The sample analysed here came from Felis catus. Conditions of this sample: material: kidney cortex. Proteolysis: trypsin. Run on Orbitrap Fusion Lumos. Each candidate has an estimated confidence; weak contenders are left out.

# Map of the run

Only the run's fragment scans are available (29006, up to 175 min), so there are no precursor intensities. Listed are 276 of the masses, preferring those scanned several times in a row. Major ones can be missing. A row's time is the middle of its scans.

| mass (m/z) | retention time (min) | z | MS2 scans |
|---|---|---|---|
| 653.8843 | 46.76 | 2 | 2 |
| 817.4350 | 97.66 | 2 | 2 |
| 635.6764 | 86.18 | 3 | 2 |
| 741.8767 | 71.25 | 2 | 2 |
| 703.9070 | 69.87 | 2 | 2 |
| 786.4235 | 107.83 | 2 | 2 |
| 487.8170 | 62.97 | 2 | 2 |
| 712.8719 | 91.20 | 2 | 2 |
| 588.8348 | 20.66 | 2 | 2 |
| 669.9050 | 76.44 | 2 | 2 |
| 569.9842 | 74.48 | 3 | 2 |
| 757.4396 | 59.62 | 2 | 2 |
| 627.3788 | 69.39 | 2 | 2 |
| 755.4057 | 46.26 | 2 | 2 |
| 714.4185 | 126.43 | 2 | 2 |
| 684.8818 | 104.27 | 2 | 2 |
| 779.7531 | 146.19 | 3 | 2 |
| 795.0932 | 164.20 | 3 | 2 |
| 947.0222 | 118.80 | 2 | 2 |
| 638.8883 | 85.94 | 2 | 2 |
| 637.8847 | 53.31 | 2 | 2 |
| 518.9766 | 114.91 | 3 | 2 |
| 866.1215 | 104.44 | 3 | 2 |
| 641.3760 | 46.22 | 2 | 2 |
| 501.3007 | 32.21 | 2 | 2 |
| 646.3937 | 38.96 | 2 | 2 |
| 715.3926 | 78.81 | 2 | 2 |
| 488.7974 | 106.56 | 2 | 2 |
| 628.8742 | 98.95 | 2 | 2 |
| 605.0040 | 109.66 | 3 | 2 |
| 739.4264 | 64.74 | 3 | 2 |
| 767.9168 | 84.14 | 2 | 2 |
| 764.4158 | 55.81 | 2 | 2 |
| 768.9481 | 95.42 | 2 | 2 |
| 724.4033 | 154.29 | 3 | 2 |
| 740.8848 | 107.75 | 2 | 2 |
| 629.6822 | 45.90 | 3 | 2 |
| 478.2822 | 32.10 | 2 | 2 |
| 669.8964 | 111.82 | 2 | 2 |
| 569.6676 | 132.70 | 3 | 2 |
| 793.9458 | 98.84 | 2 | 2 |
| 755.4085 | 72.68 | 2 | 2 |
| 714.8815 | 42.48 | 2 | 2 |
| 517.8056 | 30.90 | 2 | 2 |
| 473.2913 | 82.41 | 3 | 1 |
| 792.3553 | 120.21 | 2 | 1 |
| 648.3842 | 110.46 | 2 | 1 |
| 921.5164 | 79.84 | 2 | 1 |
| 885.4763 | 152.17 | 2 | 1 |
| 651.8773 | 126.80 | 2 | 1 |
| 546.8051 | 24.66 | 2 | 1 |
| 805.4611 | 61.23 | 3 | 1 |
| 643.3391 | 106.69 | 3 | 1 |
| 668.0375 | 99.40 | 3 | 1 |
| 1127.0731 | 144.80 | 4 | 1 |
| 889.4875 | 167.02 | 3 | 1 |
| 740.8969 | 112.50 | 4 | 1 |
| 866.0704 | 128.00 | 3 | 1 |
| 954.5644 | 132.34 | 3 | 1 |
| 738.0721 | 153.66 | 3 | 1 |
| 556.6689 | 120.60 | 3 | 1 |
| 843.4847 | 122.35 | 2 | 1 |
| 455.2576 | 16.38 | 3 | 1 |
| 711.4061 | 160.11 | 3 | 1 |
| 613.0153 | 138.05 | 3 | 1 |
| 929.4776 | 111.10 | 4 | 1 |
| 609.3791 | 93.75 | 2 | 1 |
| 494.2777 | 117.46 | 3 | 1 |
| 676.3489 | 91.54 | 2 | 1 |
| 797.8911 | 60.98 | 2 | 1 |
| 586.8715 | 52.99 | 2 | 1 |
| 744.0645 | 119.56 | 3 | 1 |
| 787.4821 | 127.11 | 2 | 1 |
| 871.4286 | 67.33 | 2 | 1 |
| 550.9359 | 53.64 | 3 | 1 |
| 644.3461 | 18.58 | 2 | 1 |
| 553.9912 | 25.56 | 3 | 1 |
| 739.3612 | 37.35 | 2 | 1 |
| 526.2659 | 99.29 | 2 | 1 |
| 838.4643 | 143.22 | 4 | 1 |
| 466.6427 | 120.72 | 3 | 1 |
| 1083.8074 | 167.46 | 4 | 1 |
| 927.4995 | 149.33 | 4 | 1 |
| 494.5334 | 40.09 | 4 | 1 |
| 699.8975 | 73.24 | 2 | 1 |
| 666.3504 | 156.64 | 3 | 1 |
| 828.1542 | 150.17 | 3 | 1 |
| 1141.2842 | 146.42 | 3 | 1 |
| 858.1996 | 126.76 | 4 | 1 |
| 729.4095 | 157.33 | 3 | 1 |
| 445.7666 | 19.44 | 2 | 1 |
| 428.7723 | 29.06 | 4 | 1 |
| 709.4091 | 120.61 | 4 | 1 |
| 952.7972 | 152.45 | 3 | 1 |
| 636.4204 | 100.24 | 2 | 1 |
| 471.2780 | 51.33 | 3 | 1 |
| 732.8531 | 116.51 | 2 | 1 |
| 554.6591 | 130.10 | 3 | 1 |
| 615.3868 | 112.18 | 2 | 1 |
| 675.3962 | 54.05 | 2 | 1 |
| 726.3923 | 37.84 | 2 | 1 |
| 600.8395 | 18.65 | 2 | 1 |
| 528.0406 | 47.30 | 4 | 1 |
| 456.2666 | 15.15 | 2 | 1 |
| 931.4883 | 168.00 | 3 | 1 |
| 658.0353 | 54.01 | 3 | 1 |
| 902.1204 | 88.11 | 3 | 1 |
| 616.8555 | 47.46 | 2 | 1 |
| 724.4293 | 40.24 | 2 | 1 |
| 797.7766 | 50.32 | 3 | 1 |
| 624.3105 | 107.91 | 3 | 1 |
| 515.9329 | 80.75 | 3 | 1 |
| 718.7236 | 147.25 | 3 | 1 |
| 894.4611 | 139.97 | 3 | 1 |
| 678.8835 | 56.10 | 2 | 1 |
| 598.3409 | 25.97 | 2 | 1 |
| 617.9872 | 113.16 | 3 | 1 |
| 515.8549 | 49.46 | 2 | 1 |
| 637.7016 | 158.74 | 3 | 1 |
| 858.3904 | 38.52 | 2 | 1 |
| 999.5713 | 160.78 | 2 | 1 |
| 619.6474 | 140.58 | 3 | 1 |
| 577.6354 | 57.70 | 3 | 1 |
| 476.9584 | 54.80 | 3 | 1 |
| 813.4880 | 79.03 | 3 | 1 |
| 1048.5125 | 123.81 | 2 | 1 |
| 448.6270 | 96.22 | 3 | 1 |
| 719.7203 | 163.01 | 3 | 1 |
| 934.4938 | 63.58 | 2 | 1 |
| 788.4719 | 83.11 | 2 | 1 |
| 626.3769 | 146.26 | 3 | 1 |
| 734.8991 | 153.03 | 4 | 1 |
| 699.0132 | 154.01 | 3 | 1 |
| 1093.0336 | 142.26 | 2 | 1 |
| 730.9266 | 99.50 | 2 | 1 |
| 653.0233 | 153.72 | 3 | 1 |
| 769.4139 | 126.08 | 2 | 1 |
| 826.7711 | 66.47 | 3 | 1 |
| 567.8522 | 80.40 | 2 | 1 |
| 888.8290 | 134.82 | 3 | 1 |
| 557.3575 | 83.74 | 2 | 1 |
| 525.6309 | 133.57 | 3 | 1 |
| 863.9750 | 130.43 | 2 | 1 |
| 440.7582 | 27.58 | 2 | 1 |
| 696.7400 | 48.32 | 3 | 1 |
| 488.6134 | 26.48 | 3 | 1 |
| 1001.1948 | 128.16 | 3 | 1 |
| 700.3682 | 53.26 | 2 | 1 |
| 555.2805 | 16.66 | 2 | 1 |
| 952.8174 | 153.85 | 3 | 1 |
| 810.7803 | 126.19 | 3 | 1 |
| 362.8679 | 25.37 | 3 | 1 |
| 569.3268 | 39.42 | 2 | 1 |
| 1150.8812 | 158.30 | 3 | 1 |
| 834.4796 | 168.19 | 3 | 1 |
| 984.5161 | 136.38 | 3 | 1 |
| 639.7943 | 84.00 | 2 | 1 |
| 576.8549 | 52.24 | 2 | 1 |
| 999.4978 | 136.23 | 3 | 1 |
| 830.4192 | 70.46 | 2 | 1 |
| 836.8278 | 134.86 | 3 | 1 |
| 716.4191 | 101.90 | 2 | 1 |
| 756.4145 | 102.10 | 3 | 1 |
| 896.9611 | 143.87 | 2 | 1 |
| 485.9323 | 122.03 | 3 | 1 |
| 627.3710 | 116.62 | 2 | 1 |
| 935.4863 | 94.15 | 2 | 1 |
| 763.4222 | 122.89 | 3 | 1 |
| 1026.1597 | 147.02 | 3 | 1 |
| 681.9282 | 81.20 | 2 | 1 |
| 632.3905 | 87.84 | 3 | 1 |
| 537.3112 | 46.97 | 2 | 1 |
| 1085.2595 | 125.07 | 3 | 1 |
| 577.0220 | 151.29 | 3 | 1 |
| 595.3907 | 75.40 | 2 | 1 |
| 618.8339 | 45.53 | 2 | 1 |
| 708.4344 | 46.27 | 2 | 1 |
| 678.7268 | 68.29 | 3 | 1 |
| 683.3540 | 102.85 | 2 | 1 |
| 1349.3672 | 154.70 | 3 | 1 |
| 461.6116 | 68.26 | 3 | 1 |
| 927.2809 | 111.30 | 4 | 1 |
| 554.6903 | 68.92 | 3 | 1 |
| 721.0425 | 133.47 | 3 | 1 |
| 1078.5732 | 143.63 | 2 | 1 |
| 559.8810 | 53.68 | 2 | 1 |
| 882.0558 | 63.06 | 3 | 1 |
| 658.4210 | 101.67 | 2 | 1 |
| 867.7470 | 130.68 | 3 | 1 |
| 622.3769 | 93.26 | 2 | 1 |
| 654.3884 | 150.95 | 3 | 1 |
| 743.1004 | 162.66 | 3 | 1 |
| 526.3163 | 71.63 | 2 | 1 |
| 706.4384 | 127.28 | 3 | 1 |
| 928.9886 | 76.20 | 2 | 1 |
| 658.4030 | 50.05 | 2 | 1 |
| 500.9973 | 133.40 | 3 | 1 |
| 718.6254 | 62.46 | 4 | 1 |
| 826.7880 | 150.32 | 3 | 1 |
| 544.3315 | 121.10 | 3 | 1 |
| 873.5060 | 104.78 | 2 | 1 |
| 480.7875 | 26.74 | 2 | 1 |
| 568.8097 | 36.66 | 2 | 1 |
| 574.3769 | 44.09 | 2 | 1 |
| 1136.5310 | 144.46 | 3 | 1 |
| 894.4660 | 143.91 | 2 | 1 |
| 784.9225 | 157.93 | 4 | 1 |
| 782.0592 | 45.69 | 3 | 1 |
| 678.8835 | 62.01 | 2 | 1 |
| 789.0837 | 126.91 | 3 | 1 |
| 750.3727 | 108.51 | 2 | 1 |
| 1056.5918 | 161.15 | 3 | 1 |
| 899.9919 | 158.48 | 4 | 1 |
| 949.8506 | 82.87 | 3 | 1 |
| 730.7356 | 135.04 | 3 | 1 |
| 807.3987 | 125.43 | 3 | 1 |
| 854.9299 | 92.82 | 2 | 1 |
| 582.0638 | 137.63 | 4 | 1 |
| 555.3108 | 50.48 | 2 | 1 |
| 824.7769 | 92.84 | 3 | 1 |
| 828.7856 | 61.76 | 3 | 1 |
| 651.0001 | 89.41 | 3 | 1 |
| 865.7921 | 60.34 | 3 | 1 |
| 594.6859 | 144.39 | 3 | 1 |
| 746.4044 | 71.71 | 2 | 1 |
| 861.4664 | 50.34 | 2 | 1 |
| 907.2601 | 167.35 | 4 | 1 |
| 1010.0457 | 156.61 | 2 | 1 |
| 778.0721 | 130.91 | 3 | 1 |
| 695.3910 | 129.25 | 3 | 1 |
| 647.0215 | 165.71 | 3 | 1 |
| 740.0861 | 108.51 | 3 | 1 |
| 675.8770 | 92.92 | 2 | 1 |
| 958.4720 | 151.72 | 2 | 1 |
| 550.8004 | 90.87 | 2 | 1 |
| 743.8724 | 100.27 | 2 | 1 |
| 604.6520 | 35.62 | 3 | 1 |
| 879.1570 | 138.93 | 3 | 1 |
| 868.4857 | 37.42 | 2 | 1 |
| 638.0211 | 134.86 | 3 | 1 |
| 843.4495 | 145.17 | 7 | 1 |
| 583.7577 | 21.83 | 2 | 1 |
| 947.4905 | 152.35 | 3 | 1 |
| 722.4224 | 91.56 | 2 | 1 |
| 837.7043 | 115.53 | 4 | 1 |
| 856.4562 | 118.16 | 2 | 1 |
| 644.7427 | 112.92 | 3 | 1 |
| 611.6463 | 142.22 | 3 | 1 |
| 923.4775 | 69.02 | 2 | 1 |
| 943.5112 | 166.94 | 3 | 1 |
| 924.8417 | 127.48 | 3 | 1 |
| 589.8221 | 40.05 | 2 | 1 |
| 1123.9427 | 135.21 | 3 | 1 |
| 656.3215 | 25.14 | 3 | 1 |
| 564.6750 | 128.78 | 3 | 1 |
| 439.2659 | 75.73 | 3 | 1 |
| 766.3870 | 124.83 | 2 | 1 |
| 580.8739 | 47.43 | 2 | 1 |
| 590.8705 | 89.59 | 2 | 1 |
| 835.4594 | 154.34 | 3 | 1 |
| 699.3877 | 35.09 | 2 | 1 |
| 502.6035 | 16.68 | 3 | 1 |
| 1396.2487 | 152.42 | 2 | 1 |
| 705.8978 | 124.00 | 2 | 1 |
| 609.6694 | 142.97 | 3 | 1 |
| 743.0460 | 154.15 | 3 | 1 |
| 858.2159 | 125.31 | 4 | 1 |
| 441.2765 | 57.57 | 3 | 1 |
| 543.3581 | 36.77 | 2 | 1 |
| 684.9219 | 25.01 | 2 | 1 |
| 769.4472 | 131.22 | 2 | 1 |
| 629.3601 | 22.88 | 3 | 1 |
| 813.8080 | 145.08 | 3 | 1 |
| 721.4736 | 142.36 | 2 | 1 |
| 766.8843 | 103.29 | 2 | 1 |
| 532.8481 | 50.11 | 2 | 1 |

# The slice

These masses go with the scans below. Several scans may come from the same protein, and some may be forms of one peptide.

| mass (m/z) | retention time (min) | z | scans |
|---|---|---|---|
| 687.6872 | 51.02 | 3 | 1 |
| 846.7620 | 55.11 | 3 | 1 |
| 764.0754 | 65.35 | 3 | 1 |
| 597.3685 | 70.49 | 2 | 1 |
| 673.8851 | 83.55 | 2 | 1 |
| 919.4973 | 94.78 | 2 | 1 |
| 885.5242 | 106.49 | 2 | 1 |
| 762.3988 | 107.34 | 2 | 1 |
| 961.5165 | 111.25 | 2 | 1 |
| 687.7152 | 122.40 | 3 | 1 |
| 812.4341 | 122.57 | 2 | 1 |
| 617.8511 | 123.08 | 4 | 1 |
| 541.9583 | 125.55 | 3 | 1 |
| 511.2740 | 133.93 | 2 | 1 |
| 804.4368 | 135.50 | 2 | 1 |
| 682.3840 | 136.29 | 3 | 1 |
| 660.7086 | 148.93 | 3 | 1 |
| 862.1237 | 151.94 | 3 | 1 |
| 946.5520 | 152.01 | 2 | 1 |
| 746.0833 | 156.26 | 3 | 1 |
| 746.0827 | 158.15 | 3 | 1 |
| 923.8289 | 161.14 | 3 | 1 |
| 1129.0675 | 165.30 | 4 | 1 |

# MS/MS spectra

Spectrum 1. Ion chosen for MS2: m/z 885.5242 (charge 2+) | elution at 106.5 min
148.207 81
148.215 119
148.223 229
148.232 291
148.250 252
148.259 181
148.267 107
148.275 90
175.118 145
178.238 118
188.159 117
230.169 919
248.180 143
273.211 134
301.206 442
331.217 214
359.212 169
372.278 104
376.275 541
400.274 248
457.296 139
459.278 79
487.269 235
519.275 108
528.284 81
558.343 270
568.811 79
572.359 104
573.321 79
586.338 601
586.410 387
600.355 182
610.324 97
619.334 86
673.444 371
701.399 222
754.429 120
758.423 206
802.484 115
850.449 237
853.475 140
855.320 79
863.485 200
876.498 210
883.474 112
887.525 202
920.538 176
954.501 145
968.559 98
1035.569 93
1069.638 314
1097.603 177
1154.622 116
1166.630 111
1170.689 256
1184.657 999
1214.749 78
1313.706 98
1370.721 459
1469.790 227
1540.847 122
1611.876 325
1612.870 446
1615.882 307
Top hit: [+229.1629]-EQITGPLESPIK[+229.1629]
ID confidence: 0.99
From: Deoxynucleoside triphosphate triphosphohydrolase SAMHD1 (SAMHD1, M3WHZ0)
Annotation: 376.275 -> y1 | 586.410 -> y3 | 673.444 -> y4 | 802.484 -> y5 | 1069.638 -> y8 | 1170.689 -> y9 | 359.212 -> b1 | 487.269 -> b2 | 600.355 -> b3 | 701.399 -> b4 | 758.423 -> b5 | 968.559 -> b7 | 1097.603 -> b8 | 1166.630 -> b9-H2O | 331.217 -> a1 | 459.278 -> a2 | 572.359 -> a3 | 230.169 -> tag ion

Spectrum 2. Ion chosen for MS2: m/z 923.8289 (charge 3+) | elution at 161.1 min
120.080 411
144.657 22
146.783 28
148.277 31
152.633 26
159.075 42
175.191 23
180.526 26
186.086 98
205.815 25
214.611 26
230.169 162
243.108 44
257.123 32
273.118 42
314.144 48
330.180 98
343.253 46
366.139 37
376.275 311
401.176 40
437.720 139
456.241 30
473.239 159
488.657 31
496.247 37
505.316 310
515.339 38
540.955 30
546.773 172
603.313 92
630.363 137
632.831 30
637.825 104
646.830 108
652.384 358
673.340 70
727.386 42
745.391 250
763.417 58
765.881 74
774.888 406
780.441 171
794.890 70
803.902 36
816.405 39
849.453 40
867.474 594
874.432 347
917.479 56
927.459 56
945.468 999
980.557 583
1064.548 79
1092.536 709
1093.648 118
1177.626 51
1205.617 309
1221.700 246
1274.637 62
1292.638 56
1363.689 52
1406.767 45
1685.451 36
Top hit: [+229.1629]-LTADDEAFLSANAGAILSQFEK[+229.1629]
ID confidence: 0.99
From: Beta-catenin-interacting ICAT domain-containing protein (LZIC, A0ABI8A655)
Annotation: 376.275 -> y1 | 505.316 -> y2 | 652.384 -> y3 | 780.441 -> y4 | 867.474 -> y5 | 980.557 -> y6 | 1093.648 -> y7 | 1221.700 -> y9 | 1406.767 -> y11 | 343.253 -> b1 | 515.339 -> b3 | 630.363 -> b4 | 745.391 -> b5 | 874.432 -> b6 | 945.468 -> b7 | 1092.536 -> b8 | 1205.617 -> b9 | 1363.689 -> b11 | 763.417 -> y4-NH3 | 727.386 -> b5-H2O | 927.459 -> b7-H2O | 1274.637 -> b10-H2O | 917.479 -> a7 | 1064.548 -> a8 | 1177.626 -> a9 | 159.075 -> internal SA | 186.086 -> internal AN | 243.108 -> internal NAG | 257.123 -> internal ANA | 273.118 -> internal SAN | 314.144 -> internal ANAG | 120.080 -> immonium F | 230.169 -> tag ion

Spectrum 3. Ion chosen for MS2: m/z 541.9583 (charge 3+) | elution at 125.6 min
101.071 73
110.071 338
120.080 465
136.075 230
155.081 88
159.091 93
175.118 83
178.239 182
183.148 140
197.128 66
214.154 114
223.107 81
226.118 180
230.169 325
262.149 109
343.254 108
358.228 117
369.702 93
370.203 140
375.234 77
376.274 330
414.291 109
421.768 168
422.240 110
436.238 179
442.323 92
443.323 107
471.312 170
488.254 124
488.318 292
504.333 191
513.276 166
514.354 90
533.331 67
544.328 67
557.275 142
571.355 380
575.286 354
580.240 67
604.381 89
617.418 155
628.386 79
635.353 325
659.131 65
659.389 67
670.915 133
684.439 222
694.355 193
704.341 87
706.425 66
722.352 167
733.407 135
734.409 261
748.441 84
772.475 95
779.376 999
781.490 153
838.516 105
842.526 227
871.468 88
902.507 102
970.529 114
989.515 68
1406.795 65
Top hit: [+229.1629]-EESFGPIM[+15.9949]IISR
ID confidence: 0.99
From: 10-formyltetrahydrofolate dehydrogenase (ALDH1L1, A0ABI7XFW3)
Annotation: 175.118 -> y1 | 262.149 -> y2 | 375.234 -> y3 | 488.318 -> y4 | 635.353 -> y5 | 748.441 -> y6 | 902.507 -> y8 | 488.254 -> b2 | 575.286 -> b3 | 722.352 -> b4 | 779.376 -> b5 | 989.515 -> b7 | 571.355 -> y5-CH4SO | 684.439 -> y6-CH4SO | 781.490 -> y7-CH4SO | 838.516 -> y8-CH4SO | 557.275 -> b3-H2O | 704.341 -> b4-H2O | 694.355 -> a4 | 120.080 -> immonium F | 230.169 -> tag ion

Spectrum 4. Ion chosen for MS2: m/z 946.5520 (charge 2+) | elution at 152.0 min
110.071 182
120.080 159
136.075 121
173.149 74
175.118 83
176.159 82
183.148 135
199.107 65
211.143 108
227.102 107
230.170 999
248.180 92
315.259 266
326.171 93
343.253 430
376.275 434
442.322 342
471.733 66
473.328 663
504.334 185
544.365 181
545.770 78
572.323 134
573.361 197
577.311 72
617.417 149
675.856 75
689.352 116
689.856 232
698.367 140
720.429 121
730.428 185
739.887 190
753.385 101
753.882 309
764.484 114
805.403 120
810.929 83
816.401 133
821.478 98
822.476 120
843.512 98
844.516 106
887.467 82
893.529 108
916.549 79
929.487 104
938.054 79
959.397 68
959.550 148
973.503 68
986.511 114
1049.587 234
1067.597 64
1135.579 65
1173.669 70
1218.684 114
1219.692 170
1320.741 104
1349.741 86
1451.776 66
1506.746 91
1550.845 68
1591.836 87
Top hit: [+229.1629]-IVMFTIDIGEAPK[+229.1629]
ID confidence: 0.99
From: GOLD domain-containing protein (TMED2, A0ABI7ZN30)
Annotation: 376.275 -> y1 | 473.328 -> y2 | 544.365 -> y3 | 730.428 -> y5 | 843.512 -> y6 | 343.253 -> b1 | 442.322 -> b2 | 573.361 -> b3 | 720.429 -> b4 | 821.478 -> b5 | 1049.587 -> b7 | 1219.692 -> b9 | 916.549 -> b6-H2O | 315.259 -> a1 | 120.080 -> immonium F | 230.170 -> tag ion | 844.516 -> y6 isotope

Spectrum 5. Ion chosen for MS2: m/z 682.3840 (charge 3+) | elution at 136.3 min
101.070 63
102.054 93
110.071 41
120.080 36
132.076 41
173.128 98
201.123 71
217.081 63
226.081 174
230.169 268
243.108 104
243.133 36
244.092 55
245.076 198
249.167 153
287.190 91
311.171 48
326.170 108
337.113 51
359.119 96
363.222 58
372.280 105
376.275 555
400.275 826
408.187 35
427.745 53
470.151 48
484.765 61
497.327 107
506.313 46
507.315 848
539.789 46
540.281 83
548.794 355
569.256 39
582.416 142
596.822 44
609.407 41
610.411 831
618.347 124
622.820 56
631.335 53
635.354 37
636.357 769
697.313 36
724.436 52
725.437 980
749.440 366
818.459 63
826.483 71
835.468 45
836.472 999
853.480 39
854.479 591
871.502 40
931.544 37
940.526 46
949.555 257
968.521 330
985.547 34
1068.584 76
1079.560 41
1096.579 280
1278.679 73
Top hit: [+229.1629]-GLPIDENQLSLEMK[+229.1629]
ID confidence: 0.99
From: Neprilysin (MME, A0ABI7WS94)
Annotation: 376.275 -> y1 | 507.315 -> y2 | 636.357 -> y3 | 749.440 -> y4 | 836.472 -> y5 | 949.555 -> y6 | 287.190 -> b1 | 400.275 -> b2 | 497.327 -> b3 | 610.411 -> b4 | 725.437 -> b5 | 854.479 -> b6 | 968.521 -> b7 | 1096.579 -> b8 | 618.347 -> y3-H2O | 818.459 -> y5-H2O | 931.544 -> y6-H2O | 1079.560 -> b8-NH3 | 1278.679 -> b10-H2O | 372.280 -> a2 | 582.416 -> a4 | 826.483 -> a6 | 940.526 -> a7 | 1068.584 -> a8 | 173.128 -> internal LS-CO | 201.123 -> internal LS | 217.081 -> internal DE-CO | 226.081 -> internal EN-H2O | 243.108 -> internal NQ | 243.133 -> internal LE | 244.092 -> internal EN | 245.076 -> internal DE | 326.170 -> internal PID | 359.119 -> internal DEN | 569.256 -> internal PIDEN | 697.313 -> internal PIDENQ | 101.070 -> immonium Q | 102.054 -> immonium E | 230.169 -> tag ion

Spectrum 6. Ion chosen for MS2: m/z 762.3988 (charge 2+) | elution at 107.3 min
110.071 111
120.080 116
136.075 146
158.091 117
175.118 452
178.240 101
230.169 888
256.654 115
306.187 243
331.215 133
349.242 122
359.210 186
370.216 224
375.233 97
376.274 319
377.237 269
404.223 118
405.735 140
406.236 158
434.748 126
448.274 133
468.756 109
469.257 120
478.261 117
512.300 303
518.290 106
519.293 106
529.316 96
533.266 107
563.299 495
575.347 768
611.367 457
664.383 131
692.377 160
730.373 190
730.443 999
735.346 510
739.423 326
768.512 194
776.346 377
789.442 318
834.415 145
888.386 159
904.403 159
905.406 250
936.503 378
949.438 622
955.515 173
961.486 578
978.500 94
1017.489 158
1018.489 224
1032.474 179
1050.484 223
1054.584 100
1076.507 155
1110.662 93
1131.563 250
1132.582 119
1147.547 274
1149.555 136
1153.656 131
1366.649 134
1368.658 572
Top hit: [+229.1629]-FADGDVDTVLSR
ID confidence: 0.99
From: 10-formyltetrahydrofolate dehydrogenase (ALDH1L1, A0ABI7XFW3)
Annotation: 175.118 -> y1 | 375.233 -> y3 | 575.347 -> y5 | 789.442 -> y7 | 961.486 -> y9 | 1076.507 -> y10 | 1147.547 -> y11 | 377.237 -> b1 | 448.274 -> b2 | 563.299 -> b3 | 735.346 -> b5 | 834.415 -> b6 | 949.438 -> b7 | 1050.484 -> b8 | 1149.555 -> b9 | 158.091 -> y1-NH3 | 1032.474 -> b8-H2O | 349.242 -> a1 | 120.080 -> immonium F | 230.169 -> tag ion
Looks chimeric with: [+229.1629]-NPAVQAGSVVLLQGGEETQR/3 at m/z 761.41, with 404.223 -> y3 | 512.300 -> b3 | 533.266 -> y4 | 611.367 -> b4 | 739.423 -> b5 | 776.346 -> y7 | 904.403 -> y8 | 1017.489 -> y9

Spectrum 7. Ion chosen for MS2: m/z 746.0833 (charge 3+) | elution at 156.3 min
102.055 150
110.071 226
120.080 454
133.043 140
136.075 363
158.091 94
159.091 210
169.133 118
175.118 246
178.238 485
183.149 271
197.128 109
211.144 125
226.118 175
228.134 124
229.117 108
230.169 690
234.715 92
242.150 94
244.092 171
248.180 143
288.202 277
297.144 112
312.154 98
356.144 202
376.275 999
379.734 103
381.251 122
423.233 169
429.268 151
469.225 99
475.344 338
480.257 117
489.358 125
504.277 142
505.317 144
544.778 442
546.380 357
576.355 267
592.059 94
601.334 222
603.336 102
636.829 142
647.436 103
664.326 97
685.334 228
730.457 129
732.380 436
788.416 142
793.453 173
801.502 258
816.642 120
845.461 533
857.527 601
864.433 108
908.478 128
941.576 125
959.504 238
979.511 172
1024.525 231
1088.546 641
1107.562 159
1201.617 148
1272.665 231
Top hit: [+229.1629]-LEEMINELAVAM[+15.9949]TAVK[+229.1629]
ID confidence: 0.99
From: GOLD domain-containing protein (TMED2, A0ABI7ZN30)
Annotation: 376.275 -> y1 | 475.344 -> y2 | 546.380 -> y3 | 601.334 -> b3 | 732.380 -> b4 | 845.461 -> b5 | 959.504 -> b6 | 1088.546 -> b7 | 1201.617 -> b8 | 1272.665 -> b9 | 801.502 -> y6-CH4SO | 242.150 -> internal AVA | 102.055 -> immonium E | 230.169 -> tag ion

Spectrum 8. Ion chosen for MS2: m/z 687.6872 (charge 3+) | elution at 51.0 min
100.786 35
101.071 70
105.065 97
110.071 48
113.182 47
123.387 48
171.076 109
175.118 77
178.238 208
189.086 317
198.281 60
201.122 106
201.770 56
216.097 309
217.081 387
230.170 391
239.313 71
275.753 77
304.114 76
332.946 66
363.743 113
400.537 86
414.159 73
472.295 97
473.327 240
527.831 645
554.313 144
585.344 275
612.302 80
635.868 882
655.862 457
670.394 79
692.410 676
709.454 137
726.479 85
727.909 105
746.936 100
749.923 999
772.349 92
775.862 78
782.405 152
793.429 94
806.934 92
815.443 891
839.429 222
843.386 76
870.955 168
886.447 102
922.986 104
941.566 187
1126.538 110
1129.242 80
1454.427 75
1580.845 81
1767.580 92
Top hit: SESQMDITDINTPRPK[+229.1629]
ID confidence: 0.99
From: Neprilysin (MME, A0ABI7WS94)
Annotation: 473.327 -> y2 | 726.479 -> y4 | 363.743 -> y4++ | 941.566 -> y6 | 527.831 -> y7++ | 585.344 -> y8++ | 635.868 -> y9++ | 692.410 -> y10++ | 749.923 -> y11++ | 815.443 -> y12++ | 922.986 -> y14++ | 217.081 -> b2 | 304.114 -> b3 | 843.386 -> b15++ | 709.454 -> y4-NH3 | 806.934 -> y12-NH3++ | 870.955 -> y13-NH3++ | 414.159 -> b4-H2O | 189.086 -> a2 | 216.097 -> internal SQ | 101.071 -> immonium Q | 230.170 -> tag ion

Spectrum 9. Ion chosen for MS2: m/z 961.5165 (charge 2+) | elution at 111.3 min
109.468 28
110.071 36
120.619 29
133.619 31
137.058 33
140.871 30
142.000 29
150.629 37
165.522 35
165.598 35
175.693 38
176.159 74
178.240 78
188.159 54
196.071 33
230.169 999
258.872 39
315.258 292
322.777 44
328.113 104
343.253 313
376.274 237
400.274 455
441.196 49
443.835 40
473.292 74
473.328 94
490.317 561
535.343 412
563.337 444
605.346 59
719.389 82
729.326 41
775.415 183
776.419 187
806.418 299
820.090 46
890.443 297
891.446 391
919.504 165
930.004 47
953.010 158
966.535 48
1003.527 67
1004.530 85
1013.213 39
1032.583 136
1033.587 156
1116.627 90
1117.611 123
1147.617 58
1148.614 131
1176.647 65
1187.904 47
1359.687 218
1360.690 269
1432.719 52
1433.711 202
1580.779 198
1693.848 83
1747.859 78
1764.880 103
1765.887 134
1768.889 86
Top hit: [+229.1629]-IGYPDDIISNDNK[+229.1629]
ID confidence: 0.99
From: Neprilysin (MME, A0ABI7WS94)
Annotation: 376.274 -> y1 | 490.317 -> y2 | 605.346 -> y3 | 719.389 -> y4 | 806.418 -> y5 | 919.504 -> y6 | 1032.583 -> y7 | 1147.617 -> y8 | 1359.687 -> y10 | 343.253 -> b1 | 400.274 -> b2 | 563.337 -> b3 | 775.415 -> b5 | 890.443 -> b6 | 1003.527 -> b7 | 1432.719 -> b11 | 473.292 -> y2-NH3 | 315.258 -> a1 | 535.343 -> a3 | 953.010 -> parent-NH3++ | 328.113 -> internal PDD | 441.196 -> internal PDDI | 230.169 -> tag ion | 1033.587 -> y7 isotope | 1360.690 -> y10 isotope

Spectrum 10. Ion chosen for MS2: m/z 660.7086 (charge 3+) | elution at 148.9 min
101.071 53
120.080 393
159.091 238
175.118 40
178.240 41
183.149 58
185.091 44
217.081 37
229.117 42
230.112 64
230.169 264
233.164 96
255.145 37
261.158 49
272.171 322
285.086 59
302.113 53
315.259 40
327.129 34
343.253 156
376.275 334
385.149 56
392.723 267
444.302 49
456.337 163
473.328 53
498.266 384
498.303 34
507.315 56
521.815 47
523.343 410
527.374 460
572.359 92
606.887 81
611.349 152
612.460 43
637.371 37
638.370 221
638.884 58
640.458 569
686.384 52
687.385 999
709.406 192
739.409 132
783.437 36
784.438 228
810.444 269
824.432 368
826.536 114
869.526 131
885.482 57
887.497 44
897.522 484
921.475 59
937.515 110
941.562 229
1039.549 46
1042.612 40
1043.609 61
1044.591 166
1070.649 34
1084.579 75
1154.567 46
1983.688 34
Top hit: [+229.1629]-LIALWDTQAQLPEPR
ID confidence: 0.99
From: Amine oxidase domain-containing protein (PAOX, A0ABI7X9X9)
Annotation: 175.118 -> y1 | 272.171 -> y2 | 498.266 -> y4 | 611.349 -> y5 | 739.409 -> y6 | 810.444 -> y7 | 1039.549 -> y9 | 1154.567 -> y10 | 343.253 -> b1 | 456.337 -> b2 | 527.374 -> b3 | 640.458 -> b4 | 826.536 -> b5 | 941.562 -> b6 | 1042.612 -> b7 | 255.145 -> y2-NH3 | 921.475 -> y8-NH3 | 315.259 -> a1 | 612.460 -> a4 | 101.071 -> immonium Q | 159.091 -> immonium W | 230.169 -> tag ion

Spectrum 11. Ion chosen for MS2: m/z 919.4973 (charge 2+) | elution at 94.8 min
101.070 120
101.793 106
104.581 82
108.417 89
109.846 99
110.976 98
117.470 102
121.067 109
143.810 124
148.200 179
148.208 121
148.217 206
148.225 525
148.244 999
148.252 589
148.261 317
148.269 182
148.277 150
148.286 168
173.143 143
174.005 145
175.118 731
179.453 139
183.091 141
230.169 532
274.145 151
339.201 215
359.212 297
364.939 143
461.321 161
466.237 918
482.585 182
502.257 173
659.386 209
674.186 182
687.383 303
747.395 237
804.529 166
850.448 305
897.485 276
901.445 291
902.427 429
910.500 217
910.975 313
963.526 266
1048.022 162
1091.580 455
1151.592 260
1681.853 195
Top hit: [+229.1629]-ENTIYLQIQTTER
ID confidence: 0.99
From: Major facilitator superfamily (MFS) profile domain-containing protein (SLC22A1, A0ABI7ZIQ9)
Annotation: 175.118 -> y1 | 747.395 -> y6 | 1151.592 -> y9 | 359.212 -> b1 | 687.383 -> b4 | 850.448 -> b5 | 963.526 -> b6 | 1091.580 -> b7 | 659.386 -> a4 | 910.500 -> parent-H2O++ | 910.975 -> parent-NH3++ | 101.070 -> immonium Q | 230.169 -> tag ion

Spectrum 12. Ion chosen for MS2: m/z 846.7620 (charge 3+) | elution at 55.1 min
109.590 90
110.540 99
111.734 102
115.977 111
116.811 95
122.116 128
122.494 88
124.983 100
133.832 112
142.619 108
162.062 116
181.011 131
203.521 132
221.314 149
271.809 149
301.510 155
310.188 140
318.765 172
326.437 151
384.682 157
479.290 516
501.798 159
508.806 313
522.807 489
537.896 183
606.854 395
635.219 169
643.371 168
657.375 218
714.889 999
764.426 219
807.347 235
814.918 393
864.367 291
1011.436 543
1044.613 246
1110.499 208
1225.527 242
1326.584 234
Top hit: [+229.1629]-K[+229.1629]GSPESPATDVFGSTEEGER
ID confidence: 0.90
From: PCI domain-containing protein (PSMD12, A0ABI8A307)
Annotation: 807.347 -> y7 | 864.367 -> y8 | 1011.436 -> y9 | 1110.499 -> y10 | 1225.527 -> y11 | 1326.584 -> y12 | 479.290 -> b5++ | 1044.613 -> b6 | 522.807 -> b6++ | 606.854 -> b8++ | 657.375 -> b9++ | 714.889 -> b10++ | 764.426 -> b11++

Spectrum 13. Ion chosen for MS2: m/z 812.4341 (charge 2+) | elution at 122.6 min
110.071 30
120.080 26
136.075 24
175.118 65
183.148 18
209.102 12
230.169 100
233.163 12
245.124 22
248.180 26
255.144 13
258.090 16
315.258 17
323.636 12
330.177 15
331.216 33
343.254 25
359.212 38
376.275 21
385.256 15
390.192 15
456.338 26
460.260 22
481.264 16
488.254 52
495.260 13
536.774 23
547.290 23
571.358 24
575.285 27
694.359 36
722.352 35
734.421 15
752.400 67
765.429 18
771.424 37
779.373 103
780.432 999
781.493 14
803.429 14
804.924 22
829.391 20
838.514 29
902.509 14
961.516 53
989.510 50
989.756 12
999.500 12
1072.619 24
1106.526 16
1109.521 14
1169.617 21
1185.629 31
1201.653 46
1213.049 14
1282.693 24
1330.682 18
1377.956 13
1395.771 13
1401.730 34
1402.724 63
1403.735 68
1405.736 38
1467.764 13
The same neutral mass as scan 3, in a different charge state, but 3 min earlier. Recurring here: scan 3's b2, b3, b4, b5, b7, y1 and y8.
Top hit: [+229.1629]-EESFGPIM[+15.9949]IISR
ID confidence: 0.99
From: 10-formyltetrahydrofolate dehydrogenase (ALDH1L1, A0ABI7XFW3)
Annotation: 175.118 -> y1 | 902.509 -> y8 | 359.212 -> b1 | 488.254 -> b2 | 575.285 -> b3 | 722.352 -> b4 | 779.373 -> b5 | 989.510 -> b7 | 245.124 -> y2-NH3 | 571.358 -> y5-CH4SO | 781.493 -> y7-CH4SO | 838.514 -> y8-CH4SO | 1201.653 -> y11-CH4SO | 1185.629 -> b9-CH4SO | 331.216 -> a1 | 460.260 -> a2 | 547.290 -> a3 | 694.359 -> a4 | 961.516 -> a7 | 780.432 -> parent-CH4SO++ | 803.429 -> parent-H2O++ | 120.080 -> immonium F | 230.169 -> tag ion
Looks chimeric with: [+229.1629]-LIVAVEQEEIPR/2 at m/z 812.98, with 385.256 -> y3 | 456.338 -> b2 | 999.500 -> y8 | 1169.617 -> y10 | 1282.693 -> y11

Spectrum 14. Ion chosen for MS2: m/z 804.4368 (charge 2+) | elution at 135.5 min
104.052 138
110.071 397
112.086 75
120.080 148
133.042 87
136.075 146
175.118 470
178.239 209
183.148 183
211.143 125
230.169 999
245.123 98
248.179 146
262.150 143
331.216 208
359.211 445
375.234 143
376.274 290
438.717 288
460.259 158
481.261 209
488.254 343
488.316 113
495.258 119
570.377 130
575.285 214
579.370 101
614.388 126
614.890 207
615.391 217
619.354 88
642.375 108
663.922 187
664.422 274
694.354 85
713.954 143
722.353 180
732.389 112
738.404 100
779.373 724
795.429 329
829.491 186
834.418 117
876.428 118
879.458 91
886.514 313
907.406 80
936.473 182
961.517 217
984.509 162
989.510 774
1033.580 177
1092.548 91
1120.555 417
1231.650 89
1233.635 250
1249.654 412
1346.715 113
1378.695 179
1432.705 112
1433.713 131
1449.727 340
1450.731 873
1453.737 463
Against scan 3, the neutral mass is about 15.99 Da lighter. The peaks in common include that scan's b3, b4, b5, b7, y1, y2, y3 and y4. Moved by the same mass: scan 3's y5 to 619.354, y8 to 886.514.
Top hit: [+229.1629]-EESFGPIMIISR
ID confidence: 0.99
From: 10-formyltetrahydrofolate dehydrogenase (ALDH1L1, A0ABI7XFW3)
Annotation: 175.118 -> y1 | 262.150 -> y2 | 375.234 -> y3 | 488.316 -> y4 | 619.354 -> y5 | 829.491 -> y7 | 886.514 -> y8 | 1033.580 -> y9 | 1249.654 -> y11 | 359.211 -> b1 | 488.254 -> b2 | 575.285 -> b3 | 722.353 -> b4 | 779.373 -> b5 | 876.428 -> b6 | 989.510 -> b7 | 1120.555 -> b8 | 1233.635 -> b9 | 1346.715 -> b10 | 245.123 -> y2-NH3 | 1231.650 -> y11-H2O | 331.216 -> a1 | 460.259 -> a2 | 694.354 -> a4 | 961.517 -> a7 | 1092.548 -> a8 | 795.429 -> parent-H2O++ | 183.148 -> internal PI-CO | 211.143 -> internal PI | 104.052 -> immonium M | 112.086 -> immonium R-NH3 | 120.080 -> immonium F | 230.169 -> tag ion

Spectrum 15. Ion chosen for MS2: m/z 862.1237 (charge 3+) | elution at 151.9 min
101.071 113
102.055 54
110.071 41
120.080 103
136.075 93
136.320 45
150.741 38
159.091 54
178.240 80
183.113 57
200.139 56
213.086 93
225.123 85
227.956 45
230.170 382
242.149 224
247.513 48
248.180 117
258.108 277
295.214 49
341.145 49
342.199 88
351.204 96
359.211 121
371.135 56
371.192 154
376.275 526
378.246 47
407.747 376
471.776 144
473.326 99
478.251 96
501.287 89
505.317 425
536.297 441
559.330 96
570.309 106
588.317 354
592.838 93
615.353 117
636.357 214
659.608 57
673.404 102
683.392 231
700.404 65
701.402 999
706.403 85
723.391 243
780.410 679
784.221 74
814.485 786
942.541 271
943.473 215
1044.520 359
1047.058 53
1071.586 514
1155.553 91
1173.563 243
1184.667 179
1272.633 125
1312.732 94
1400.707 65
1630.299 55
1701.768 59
Top hit: [+229.1629]-EAASILQELQVETYGSMEK[+229.1629]
ID confidence: 0.99
From: PCI domain-containing protein (PSMD12, A0ABI8A307)
Annotation: 376.275 -> y1 | 505.317 -> y2 | 636.357 -> y3 | 723.391 -> y4 | 780.410 -> y5 | 943.473 -> y6 | 1044.520 -> y7 | 1173.563 -> y8 | 1272.633 -> y9 | 359.211 -> b1 | 501.287 -> b3 | 588.317 -> b4 | 701.402 -> b5 | 814.485 -> b6 | 942.541 -> b7 | 1071.586 -> b8 | 1184.667 -> b9 | 1312.732 -> b10 | 1155.553 -> y8-H2O | 570.309 -> b4-H2O | 683.392 -> b5-H2O | 673.404 -> a5 | 242.149 -> internal LQ | 258.108 -> internal QE | 371.192 -> internal LQE | 101.071 -> immonium Q | 102.055 -> immonium E | 136.075 -> immonium Y | 230.170 -> tag ion

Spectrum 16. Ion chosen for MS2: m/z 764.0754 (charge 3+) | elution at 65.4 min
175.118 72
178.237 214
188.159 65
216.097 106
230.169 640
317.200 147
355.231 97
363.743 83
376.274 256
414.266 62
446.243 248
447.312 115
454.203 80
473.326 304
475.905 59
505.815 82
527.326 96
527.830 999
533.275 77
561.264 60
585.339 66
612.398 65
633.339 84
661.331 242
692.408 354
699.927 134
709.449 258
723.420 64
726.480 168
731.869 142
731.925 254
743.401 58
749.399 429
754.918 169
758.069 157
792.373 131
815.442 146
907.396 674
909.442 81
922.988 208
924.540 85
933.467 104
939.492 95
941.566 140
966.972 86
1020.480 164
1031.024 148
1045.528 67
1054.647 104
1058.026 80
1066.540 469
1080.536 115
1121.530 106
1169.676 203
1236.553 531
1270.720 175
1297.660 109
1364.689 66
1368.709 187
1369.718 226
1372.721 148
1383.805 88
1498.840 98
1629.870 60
Against scan 8, the neutral mass is about 229.16 Da heavier. Recurring here: that scan's y4, y4++, y6, y7++, y8++, y10++, y12++ and y14++. Shifted by that mass: scan 8's b2 to 446.243, b3 to 533.275.
Top hit: [+229.1629]-SESQMDITDINTPRPK[+229.1629]
ID confidence: 0.99
From: Neprilysin (MME, A0ABI7WS94)
Annotation: 376.274 -> y1 | 473.326 -> y2 | 726.480 -> y4 | 363.743 -> y4++ | 414.266 -> y5++ | 941.566 -> y6 | 1054.647 -> y7 | 527.830 -> y7++ | 1169.676 -> y8 | 585.339 -> y8++ | 1270.720 -> y9 | 1383.805 -> y10 | 692.408 -> y10++ | 1498.840 -> y11 | 1629.870 -> y12 | 815.442 -> y12++ | 922.988 -> y14++ | 317.200 -> b1 | 446.243 -> b2 | 533.275 -> b3 | 661.331 -> b4 | 792.373 -> b5 | 907.396 -> b6 | 1020.480 -> b7 | 1121.530 -> b8 | 1236.553 -> b9 | 909.442 -> b14++ | 612.398 -> y3-NH3 | 709.449 -> y4-NH3 | 355.231 -> y4-NH3++ | 924.540 -> y6-NH3 | 633.339 -> a4 | 758.069 -> parent-H2O+++ | 216.097 -> internal SQ | 230.169 -> tag ion
Looks chimeric with: [+229.1629]-GSLTSEEFAK[+229.1629]/2 at m/z 763.93, with 447.312 -> y2 | 723.420 -> y4 | 933.467 -> b7 | 939.492 -> y6 | 1080.536 -> b8

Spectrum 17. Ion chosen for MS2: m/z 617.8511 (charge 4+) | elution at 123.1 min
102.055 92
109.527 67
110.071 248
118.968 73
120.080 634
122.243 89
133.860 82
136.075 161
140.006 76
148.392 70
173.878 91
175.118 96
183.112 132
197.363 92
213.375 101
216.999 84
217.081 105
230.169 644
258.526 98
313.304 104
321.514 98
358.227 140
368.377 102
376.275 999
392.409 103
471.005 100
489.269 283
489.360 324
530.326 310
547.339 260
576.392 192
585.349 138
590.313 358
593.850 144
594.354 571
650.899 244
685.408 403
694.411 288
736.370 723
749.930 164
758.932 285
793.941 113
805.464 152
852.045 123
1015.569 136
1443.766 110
Top hit: [+229.1629]-K[+229.1629]ETLEQLSEFNDSLK[+229.1629]
ID confidence: 0.99
From: Beta-catenin-interacting ICAT domain-containing protein (LZIC, A0ABI8A655)
Annotation: 376.275 -> y1 | 489.360 -> y2 | 576.392 -> y3 | 805.464 -> y5 | 530.326 -> b5++ | 594.354 -> b6++ | 650.899 -> b7++ | 694.411 -> b8++ | 758.932 -> b9++ | 585.349 -> b6-H2O++ | 685.408 -> b8-H2O++ | 749.930 -> b9-H2O++ | 217.081 -> internal SE | 102.055 -> immonium E | 120.080 -> immonium F | 230.169 -> tag ion

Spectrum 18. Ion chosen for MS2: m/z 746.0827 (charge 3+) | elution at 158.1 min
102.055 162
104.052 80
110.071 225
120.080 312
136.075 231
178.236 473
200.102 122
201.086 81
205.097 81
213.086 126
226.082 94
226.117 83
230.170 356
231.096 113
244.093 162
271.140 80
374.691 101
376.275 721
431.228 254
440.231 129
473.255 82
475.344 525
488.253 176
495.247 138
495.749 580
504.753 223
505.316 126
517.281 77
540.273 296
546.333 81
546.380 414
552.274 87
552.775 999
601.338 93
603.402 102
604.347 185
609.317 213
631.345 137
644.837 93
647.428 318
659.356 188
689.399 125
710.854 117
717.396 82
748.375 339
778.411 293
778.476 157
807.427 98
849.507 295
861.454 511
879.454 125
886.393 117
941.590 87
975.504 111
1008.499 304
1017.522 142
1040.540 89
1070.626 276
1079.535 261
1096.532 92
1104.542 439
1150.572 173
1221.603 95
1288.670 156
Same precursor as scan 7, but 2 min later. A modification may sit on another residue here, which would move the fragments between the two sites. The peaks in common include that scan's b3, y1, y2 and y3.
Top hit: [+229.1629]-LEEM[+15.9949]INELAVAMTAVK[+229.1629]
ID confidence: 0.99
From: GOLD domain-containing protein (TMED2, A0ABI7ZN30)
Annotation: 376.275 -> y1 | 475.344 -> y2 | 546.380 -> y3 | 647.428 -> y4 | 778.476 -> y5 | 849.507 -> y6 | 601.338 -> b3 | 748.375 -> b4 | 861.454 -> b5 | 975.504 -> b6 | 1104.542 -> b7 | 1288.670 -> b9 | 1040.540 -> b7-CH4SO | 102.055 -> immonium E | 104.052 -> immonium M | 230.170 -> tag ion

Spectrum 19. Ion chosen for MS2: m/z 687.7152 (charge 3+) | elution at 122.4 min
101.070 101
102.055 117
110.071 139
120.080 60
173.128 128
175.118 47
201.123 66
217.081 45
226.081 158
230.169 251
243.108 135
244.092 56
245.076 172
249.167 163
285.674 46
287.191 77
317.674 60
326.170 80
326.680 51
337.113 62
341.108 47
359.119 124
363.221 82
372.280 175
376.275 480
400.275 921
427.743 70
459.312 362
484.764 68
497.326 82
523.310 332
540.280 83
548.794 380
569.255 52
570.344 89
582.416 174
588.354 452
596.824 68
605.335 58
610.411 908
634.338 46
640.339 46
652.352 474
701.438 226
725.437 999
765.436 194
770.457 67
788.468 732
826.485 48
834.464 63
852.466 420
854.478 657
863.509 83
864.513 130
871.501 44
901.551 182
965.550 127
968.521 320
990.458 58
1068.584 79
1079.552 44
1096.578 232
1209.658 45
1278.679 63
Relative to scan 5, this peptide measures about 15.99 Da heavier. The peaks in common include scan 5's b2, b3, b4, b5, b6, b7, b8 and y1. Shifted by that mass: scan 5's y2 to 523.310, y3 to 652.352, y4 to 765.436, y5 to 852.466, y6 to 965.550.
Top hit: [+229.1629]-GLPIDENQLSLEM[+15.9949]K[+229.1629]
ID confidence: 0.99
From: Neprilysin (MME, A0ABI7WS94)
Annotation: 376.275 -> y1 | 523.310 -> y2 | 652.352 -> y3 | 326.680 -> y3++ | 765.436 -> y4 | 852.466 -> y5 | 965.550 -> y6 | 287.191 -> b1 | 400.275 -> b2 | 497.326 -> b3 | 610.411 -> b4 | 725.437 -> b5 | 854.478 -> b6 | 968.521 -> b7 | 1096.578 -> b8 | 1209.658 -> b9 | 459.312 -> y2-CH4SO | 588.354 -> y3-CH4SO | 634.338 -> y3-H2O | 317.674 -> y3-H2O++ | 701.438 -> y4-CH4SO | 788.468 -> y5-CH4SO | 834.464 -> y5-H2O | 901.551 -> y6-CH4SO | 1079.552 -> b8-NH3 | 1278.679 -> b10-H2O | 372.280 -> a2 | 582.416 -> a4 | 826.485 -> a6 | 1068.584 -> a8 | 173.128 -> internal LS-CO | 201.123 -> internal LS | 217.081 -> internal DE-CO | 226.081 -> internal EN-H2O | 243.108 -> internal NQ | 244.092 -> internal EN | 245.076 -> internal DE | 326.170 -> internal PID | 341.108 -> internal DEN-H2O | 359.119 -> internal DEN | 569.255 -> internal PIDEN | 101.070 -> immonium Q | 102.055 -> immonium E | 230.169 -> tag ion

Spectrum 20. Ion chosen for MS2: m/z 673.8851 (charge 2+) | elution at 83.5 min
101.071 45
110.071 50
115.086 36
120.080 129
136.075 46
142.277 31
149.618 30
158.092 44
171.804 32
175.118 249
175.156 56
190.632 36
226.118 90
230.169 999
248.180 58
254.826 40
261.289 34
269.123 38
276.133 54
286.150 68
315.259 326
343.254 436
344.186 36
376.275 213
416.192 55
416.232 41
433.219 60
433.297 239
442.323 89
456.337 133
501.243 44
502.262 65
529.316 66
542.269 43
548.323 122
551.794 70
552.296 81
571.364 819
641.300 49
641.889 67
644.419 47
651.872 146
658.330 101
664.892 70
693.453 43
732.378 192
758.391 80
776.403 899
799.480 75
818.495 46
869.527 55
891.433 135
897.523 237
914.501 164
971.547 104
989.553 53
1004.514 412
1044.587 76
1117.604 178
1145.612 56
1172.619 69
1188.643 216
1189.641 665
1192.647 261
Top hit: [+229.1629]-IIDTPQFQR
ID confidence: 0.99
From: Deoxynucleoside triphosphate triphosphohydrolase SAMHD1 (SAMHD1, M3WHZ0)
Annotation: 175.118 -> y1 | 776.403 -> y6 | 891.433 -> y7 | 1004.514 -> y8 | 343.254 -> b1 | 456.337 -> b2 | 571.364 -> b3 | 897.523 -> b6 | 1044.587 -> b7 | 158.092 -> y1-NH3 | 286.150 -> y2-NH3 | 433.219 -> y3-NH3 | 658.330 -> y5-NH3 | 758.391 -> y6-H2O | 315.259 -> a1 | 869.527 -> a6 | 226.118 -> internal PQ | 276.133 -> internal QF | 501.243 -> internal PQFQ | 101.071 -> immonium Q | 120.080 -> immonium F | 230.169 -> tag ion

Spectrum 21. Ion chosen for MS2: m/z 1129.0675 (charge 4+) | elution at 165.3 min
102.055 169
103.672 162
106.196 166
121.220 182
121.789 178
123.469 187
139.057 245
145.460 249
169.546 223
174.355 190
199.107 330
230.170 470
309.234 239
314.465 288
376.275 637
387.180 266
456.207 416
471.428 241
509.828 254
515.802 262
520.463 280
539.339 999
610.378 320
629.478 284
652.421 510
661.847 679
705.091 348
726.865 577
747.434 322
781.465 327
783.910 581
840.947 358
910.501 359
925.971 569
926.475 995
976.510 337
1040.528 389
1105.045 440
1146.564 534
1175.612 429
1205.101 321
Top hit: [+229.1629]-LHAYDQHLN[+0.9840]MILGDVEETVTTIEIDEETYEEIYK[+229.1629]
ID confidence: 0.40
Other possibilities: [+229.1629]-LHAYDQHLNMILGDVEETVTTIEIDEETYEEIYK[+229.1629] selected as M+1, probability 0.40; [+229.1629]-LHAYDQ[+0.9840]HLNMILGDVEETVTTIEIDEETYEEIYK[+229.1629], probability 0.10
From: U6 snRNA-associated Sm-like protein LSm3 (LSM3, A0ABI7XAI8)
Annotation under the best match: 376.275 -> y1 | 539.339 -> y2 | 652.421 -> y3 | 781.465 -> y4 | 910.501 -> y5 | 661.847 -> b9++ | 783.910 -> b11++ | 926.475 -> b14++ | 1040.528 -> b16++ | 1105.045 -> b17++ | 1205.101 -> b19++ | 1146.564 -> b18-H2O++ | 102.055 -> immonium E | 230.170 -> tag ion

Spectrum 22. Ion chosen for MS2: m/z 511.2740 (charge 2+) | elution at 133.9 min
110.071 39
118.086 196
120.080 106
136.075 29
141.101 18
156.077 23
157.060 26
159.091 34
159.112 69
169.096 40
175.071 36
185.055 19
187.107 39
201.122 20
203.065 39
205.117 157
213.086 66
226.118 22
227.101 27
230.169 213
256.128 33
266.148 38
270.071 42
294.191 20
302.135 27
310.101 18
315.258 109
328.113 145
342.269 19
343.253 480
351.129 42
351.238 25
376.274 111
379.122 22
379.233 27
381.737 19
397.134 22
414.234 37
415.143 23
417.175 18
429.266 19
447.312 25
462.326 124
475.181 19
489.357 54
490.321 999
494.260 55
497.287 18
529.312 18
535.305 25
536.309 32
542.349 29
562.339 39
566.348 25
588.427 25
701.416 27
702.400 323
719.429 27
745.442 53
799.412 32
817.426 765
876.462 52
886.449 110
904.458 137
Top hit: [+229.1629]-LFPDDSV
ID confidence: 0.95
From: Deoxynucleoside triphosphate triphosphohydrolase SAMHD1 (SAMHD1, M3WHZ0)
Annotation: 118.086 -> y1 | 205.117 -> y2 | 343.253 -> b1 | 490.321 -> b2 | 702.400 -> b4 | 817.426 -> b5 | 904.458 -> b6 | 187.107 -> y2-H2O | 302.135 -> y3-H2O | 799.412 -> b5-H2O | 886.449 -> b6-H2O | 315.258 -> a1 | 462.326 -> a2 | 876.462 -> a6 | 175.071 -> internal DS-CO | 185.055 -> internal DS-H2O | 203.065 -> internal DS | 213.086 -> internal PD | 328.113 -> internal PDD | 415.143 -> internal PDDS | 475.181 -> internal FPDD | 120.080 -> immonium F | 230.169 -> tag ion

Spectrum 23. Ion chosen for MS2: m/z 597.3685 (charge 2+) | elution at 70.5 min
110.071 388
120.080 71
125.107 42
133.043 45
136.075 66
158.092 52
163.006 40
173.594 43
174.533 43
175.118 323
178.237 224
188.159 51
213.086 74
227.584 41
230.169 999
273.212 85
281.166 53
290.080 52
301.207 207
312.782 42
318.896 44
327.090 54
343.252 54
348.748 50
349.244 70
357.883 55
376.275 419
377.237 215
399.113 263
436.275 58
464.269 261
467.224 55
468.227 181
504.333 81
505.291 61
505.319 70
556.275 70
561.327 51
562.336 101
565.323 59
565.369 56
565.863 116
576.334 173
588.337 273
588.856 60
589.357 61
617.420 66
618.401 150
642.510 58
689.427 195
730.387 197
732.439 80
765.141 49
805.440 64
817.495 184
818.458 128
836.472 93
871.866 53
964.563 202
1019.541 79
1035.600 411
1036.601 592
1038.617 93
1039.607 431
Top hit: [+229.1629]-FSPVASK[+229.1629]
ID confidence: 0.70
Other possibilities: anything else, probability 0.30
From: Zyxin (ZYX, A0ABI7YCF8), if the peptide is right
Annotation: 376.275 -> y1 | 817.495 -> y6 | 377.237 -> b1 | 464.269 -> b2 | 561.327 -> b3 | 818.458 -> b6 | 349.244 -> a1 | 436.275 -> a2 | 588.856 -> parent-NH3++ | 120.080 -> immonium F | 230.169 -> tag ion | 589.357 -> parent-NH3++ isotope

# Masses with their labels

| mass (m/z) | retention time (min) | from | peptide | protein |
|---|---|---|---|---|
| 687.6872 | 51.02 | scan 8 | SESQMDITDINTPRPK[+229.1629] | MME |
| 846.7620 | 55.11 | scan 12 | [+229.1629]-K[+229.1629]GSPESPATDVFGSTEEGER | PSMD12 |
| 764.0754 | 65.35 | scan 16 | [+229.1629]-SESQMDITDINTPRPK[+229.1629] | MME |
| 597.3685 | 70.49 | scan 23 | [+229.1629]-FSPVASK[+229.1629] (uncertain) | ZYX, if the peptide is right |
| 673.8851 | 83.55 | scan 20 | [+229.1629]-IIDTPQFQR | SAMHD1 |
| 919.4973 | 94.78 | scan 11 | [+229.1629]-ENTIYLQIQTTER | SLC22A1 |
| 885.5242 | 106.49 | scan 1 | [+229.1629]-EQITGPLESPIK[+229.1629] | SAMHD1 |
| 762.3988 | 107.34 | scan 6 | [+229.1629]-FADGDVDTVLSR | ALDH1L1 |
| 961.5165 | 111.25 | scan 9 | [+229.1629]-IGYPDDIISNDNK[+229.1629] | MME |
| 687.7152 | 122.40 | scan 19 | [+229.1629]-GLPIDENQLSLEM[+15.9949]K[+229.1629] | MME |
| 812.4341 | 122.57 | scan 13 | [+229.1629]-EESFGPIM[+15.9949]IISR | ALDH1L1 |
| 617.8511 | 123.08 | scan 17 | [+229.1629]-K[+229.1629]ETLEQLSEFNDSLK[+229.1629] | LZIC |
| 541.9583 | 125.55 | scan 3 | [+229.1629]-EESFGPIM[+15.9949]IISR | ALDH1L1 |
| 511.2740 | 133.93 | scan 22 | [+229.1629]-LFPDDSV | SAMHD1 |
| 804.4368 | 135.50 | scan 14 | [+229.1629]-EESFGPIMIISR | ALDH1L1 |
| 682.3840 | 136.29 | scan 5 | [+229.1629]-GLPIDENQLSLEMK[+229.1629] | MME |
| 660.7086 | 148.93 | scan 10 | [+229.1629]-LIALWDTQAQLPEPR | PAOX |
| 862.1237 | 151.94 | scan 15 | [+229.1629]-EAASILQELQVETYGSMEK[+229.1629] | PSMD12 |
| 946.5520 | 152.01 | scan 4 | [+229.1629]-IVMFTIDIGEAPK[+229.1629] | TMED2 |
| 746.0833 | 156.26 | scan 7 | [+229.1629]-LEEMINELAVAM[+15.9949]TAVK[+229.1629] | TMED2 |
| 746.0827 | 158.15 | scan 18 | [+229.1629]-LEEM[+15.9949]INELAVAMTAVK[+229.1629] | TMED2 |
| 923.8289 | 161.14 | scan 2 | [+229.1629]-LTADDEAFLSANAGAILSQFEK[+229.1629] | LZIC |
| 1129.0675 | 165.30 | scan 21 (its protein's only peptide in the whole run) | [+229.1629]-LHAYDQHLN[+0.9840]MILGDVEETVTTIEIDEETYEEIYK[+229.1629] (uncertain) | LSM3 (rests on one peptide) |

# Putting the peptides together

- Scans 1, 20 and 22: 3 peptides of Deoxynucleoside triphosphate triphosphohydrolase SAMHD1 (SAMHD1, M3WHZ0). These scans cover residues 135-143, 270-281 and 621-627 of its 627 residues.
- Scans 2 and 17: 2 peptides of Beta-catenin-interacting ICAT domain-containing protein (LZIC, A0ABI8A655). These scans cover residues 80-94 and 178-199 of its 223 residues.
- Scans 3, 6, 13 and 14: 2 peptides of 10-formyltetrahydrofolate dehydrogenase (ALDH1L1, A0ABI7XFW3). These scans cover residues 803-826 of its 902 residues.
- Scans 4, 7 and 18: 2 peptides of GOLD domain-containing protein (TMED2, A0ABI7ZN30). These scans cover residues 105-117 and 130-145 of its 201 residues.
- Scans 5, 8, 9, 16 and 19: 3 peptides of Neprilysin (MME, A0ABI7WS94). These scans cover residues 4-19, 260-273 and 479-491 of its 749 residues.
- Scans 12 and 15: 2 peptides of PCI domain-containing protein (PSMD12, A0ABI8A307). These scans cover residues 243-261 and 412-431 of its 538 residues.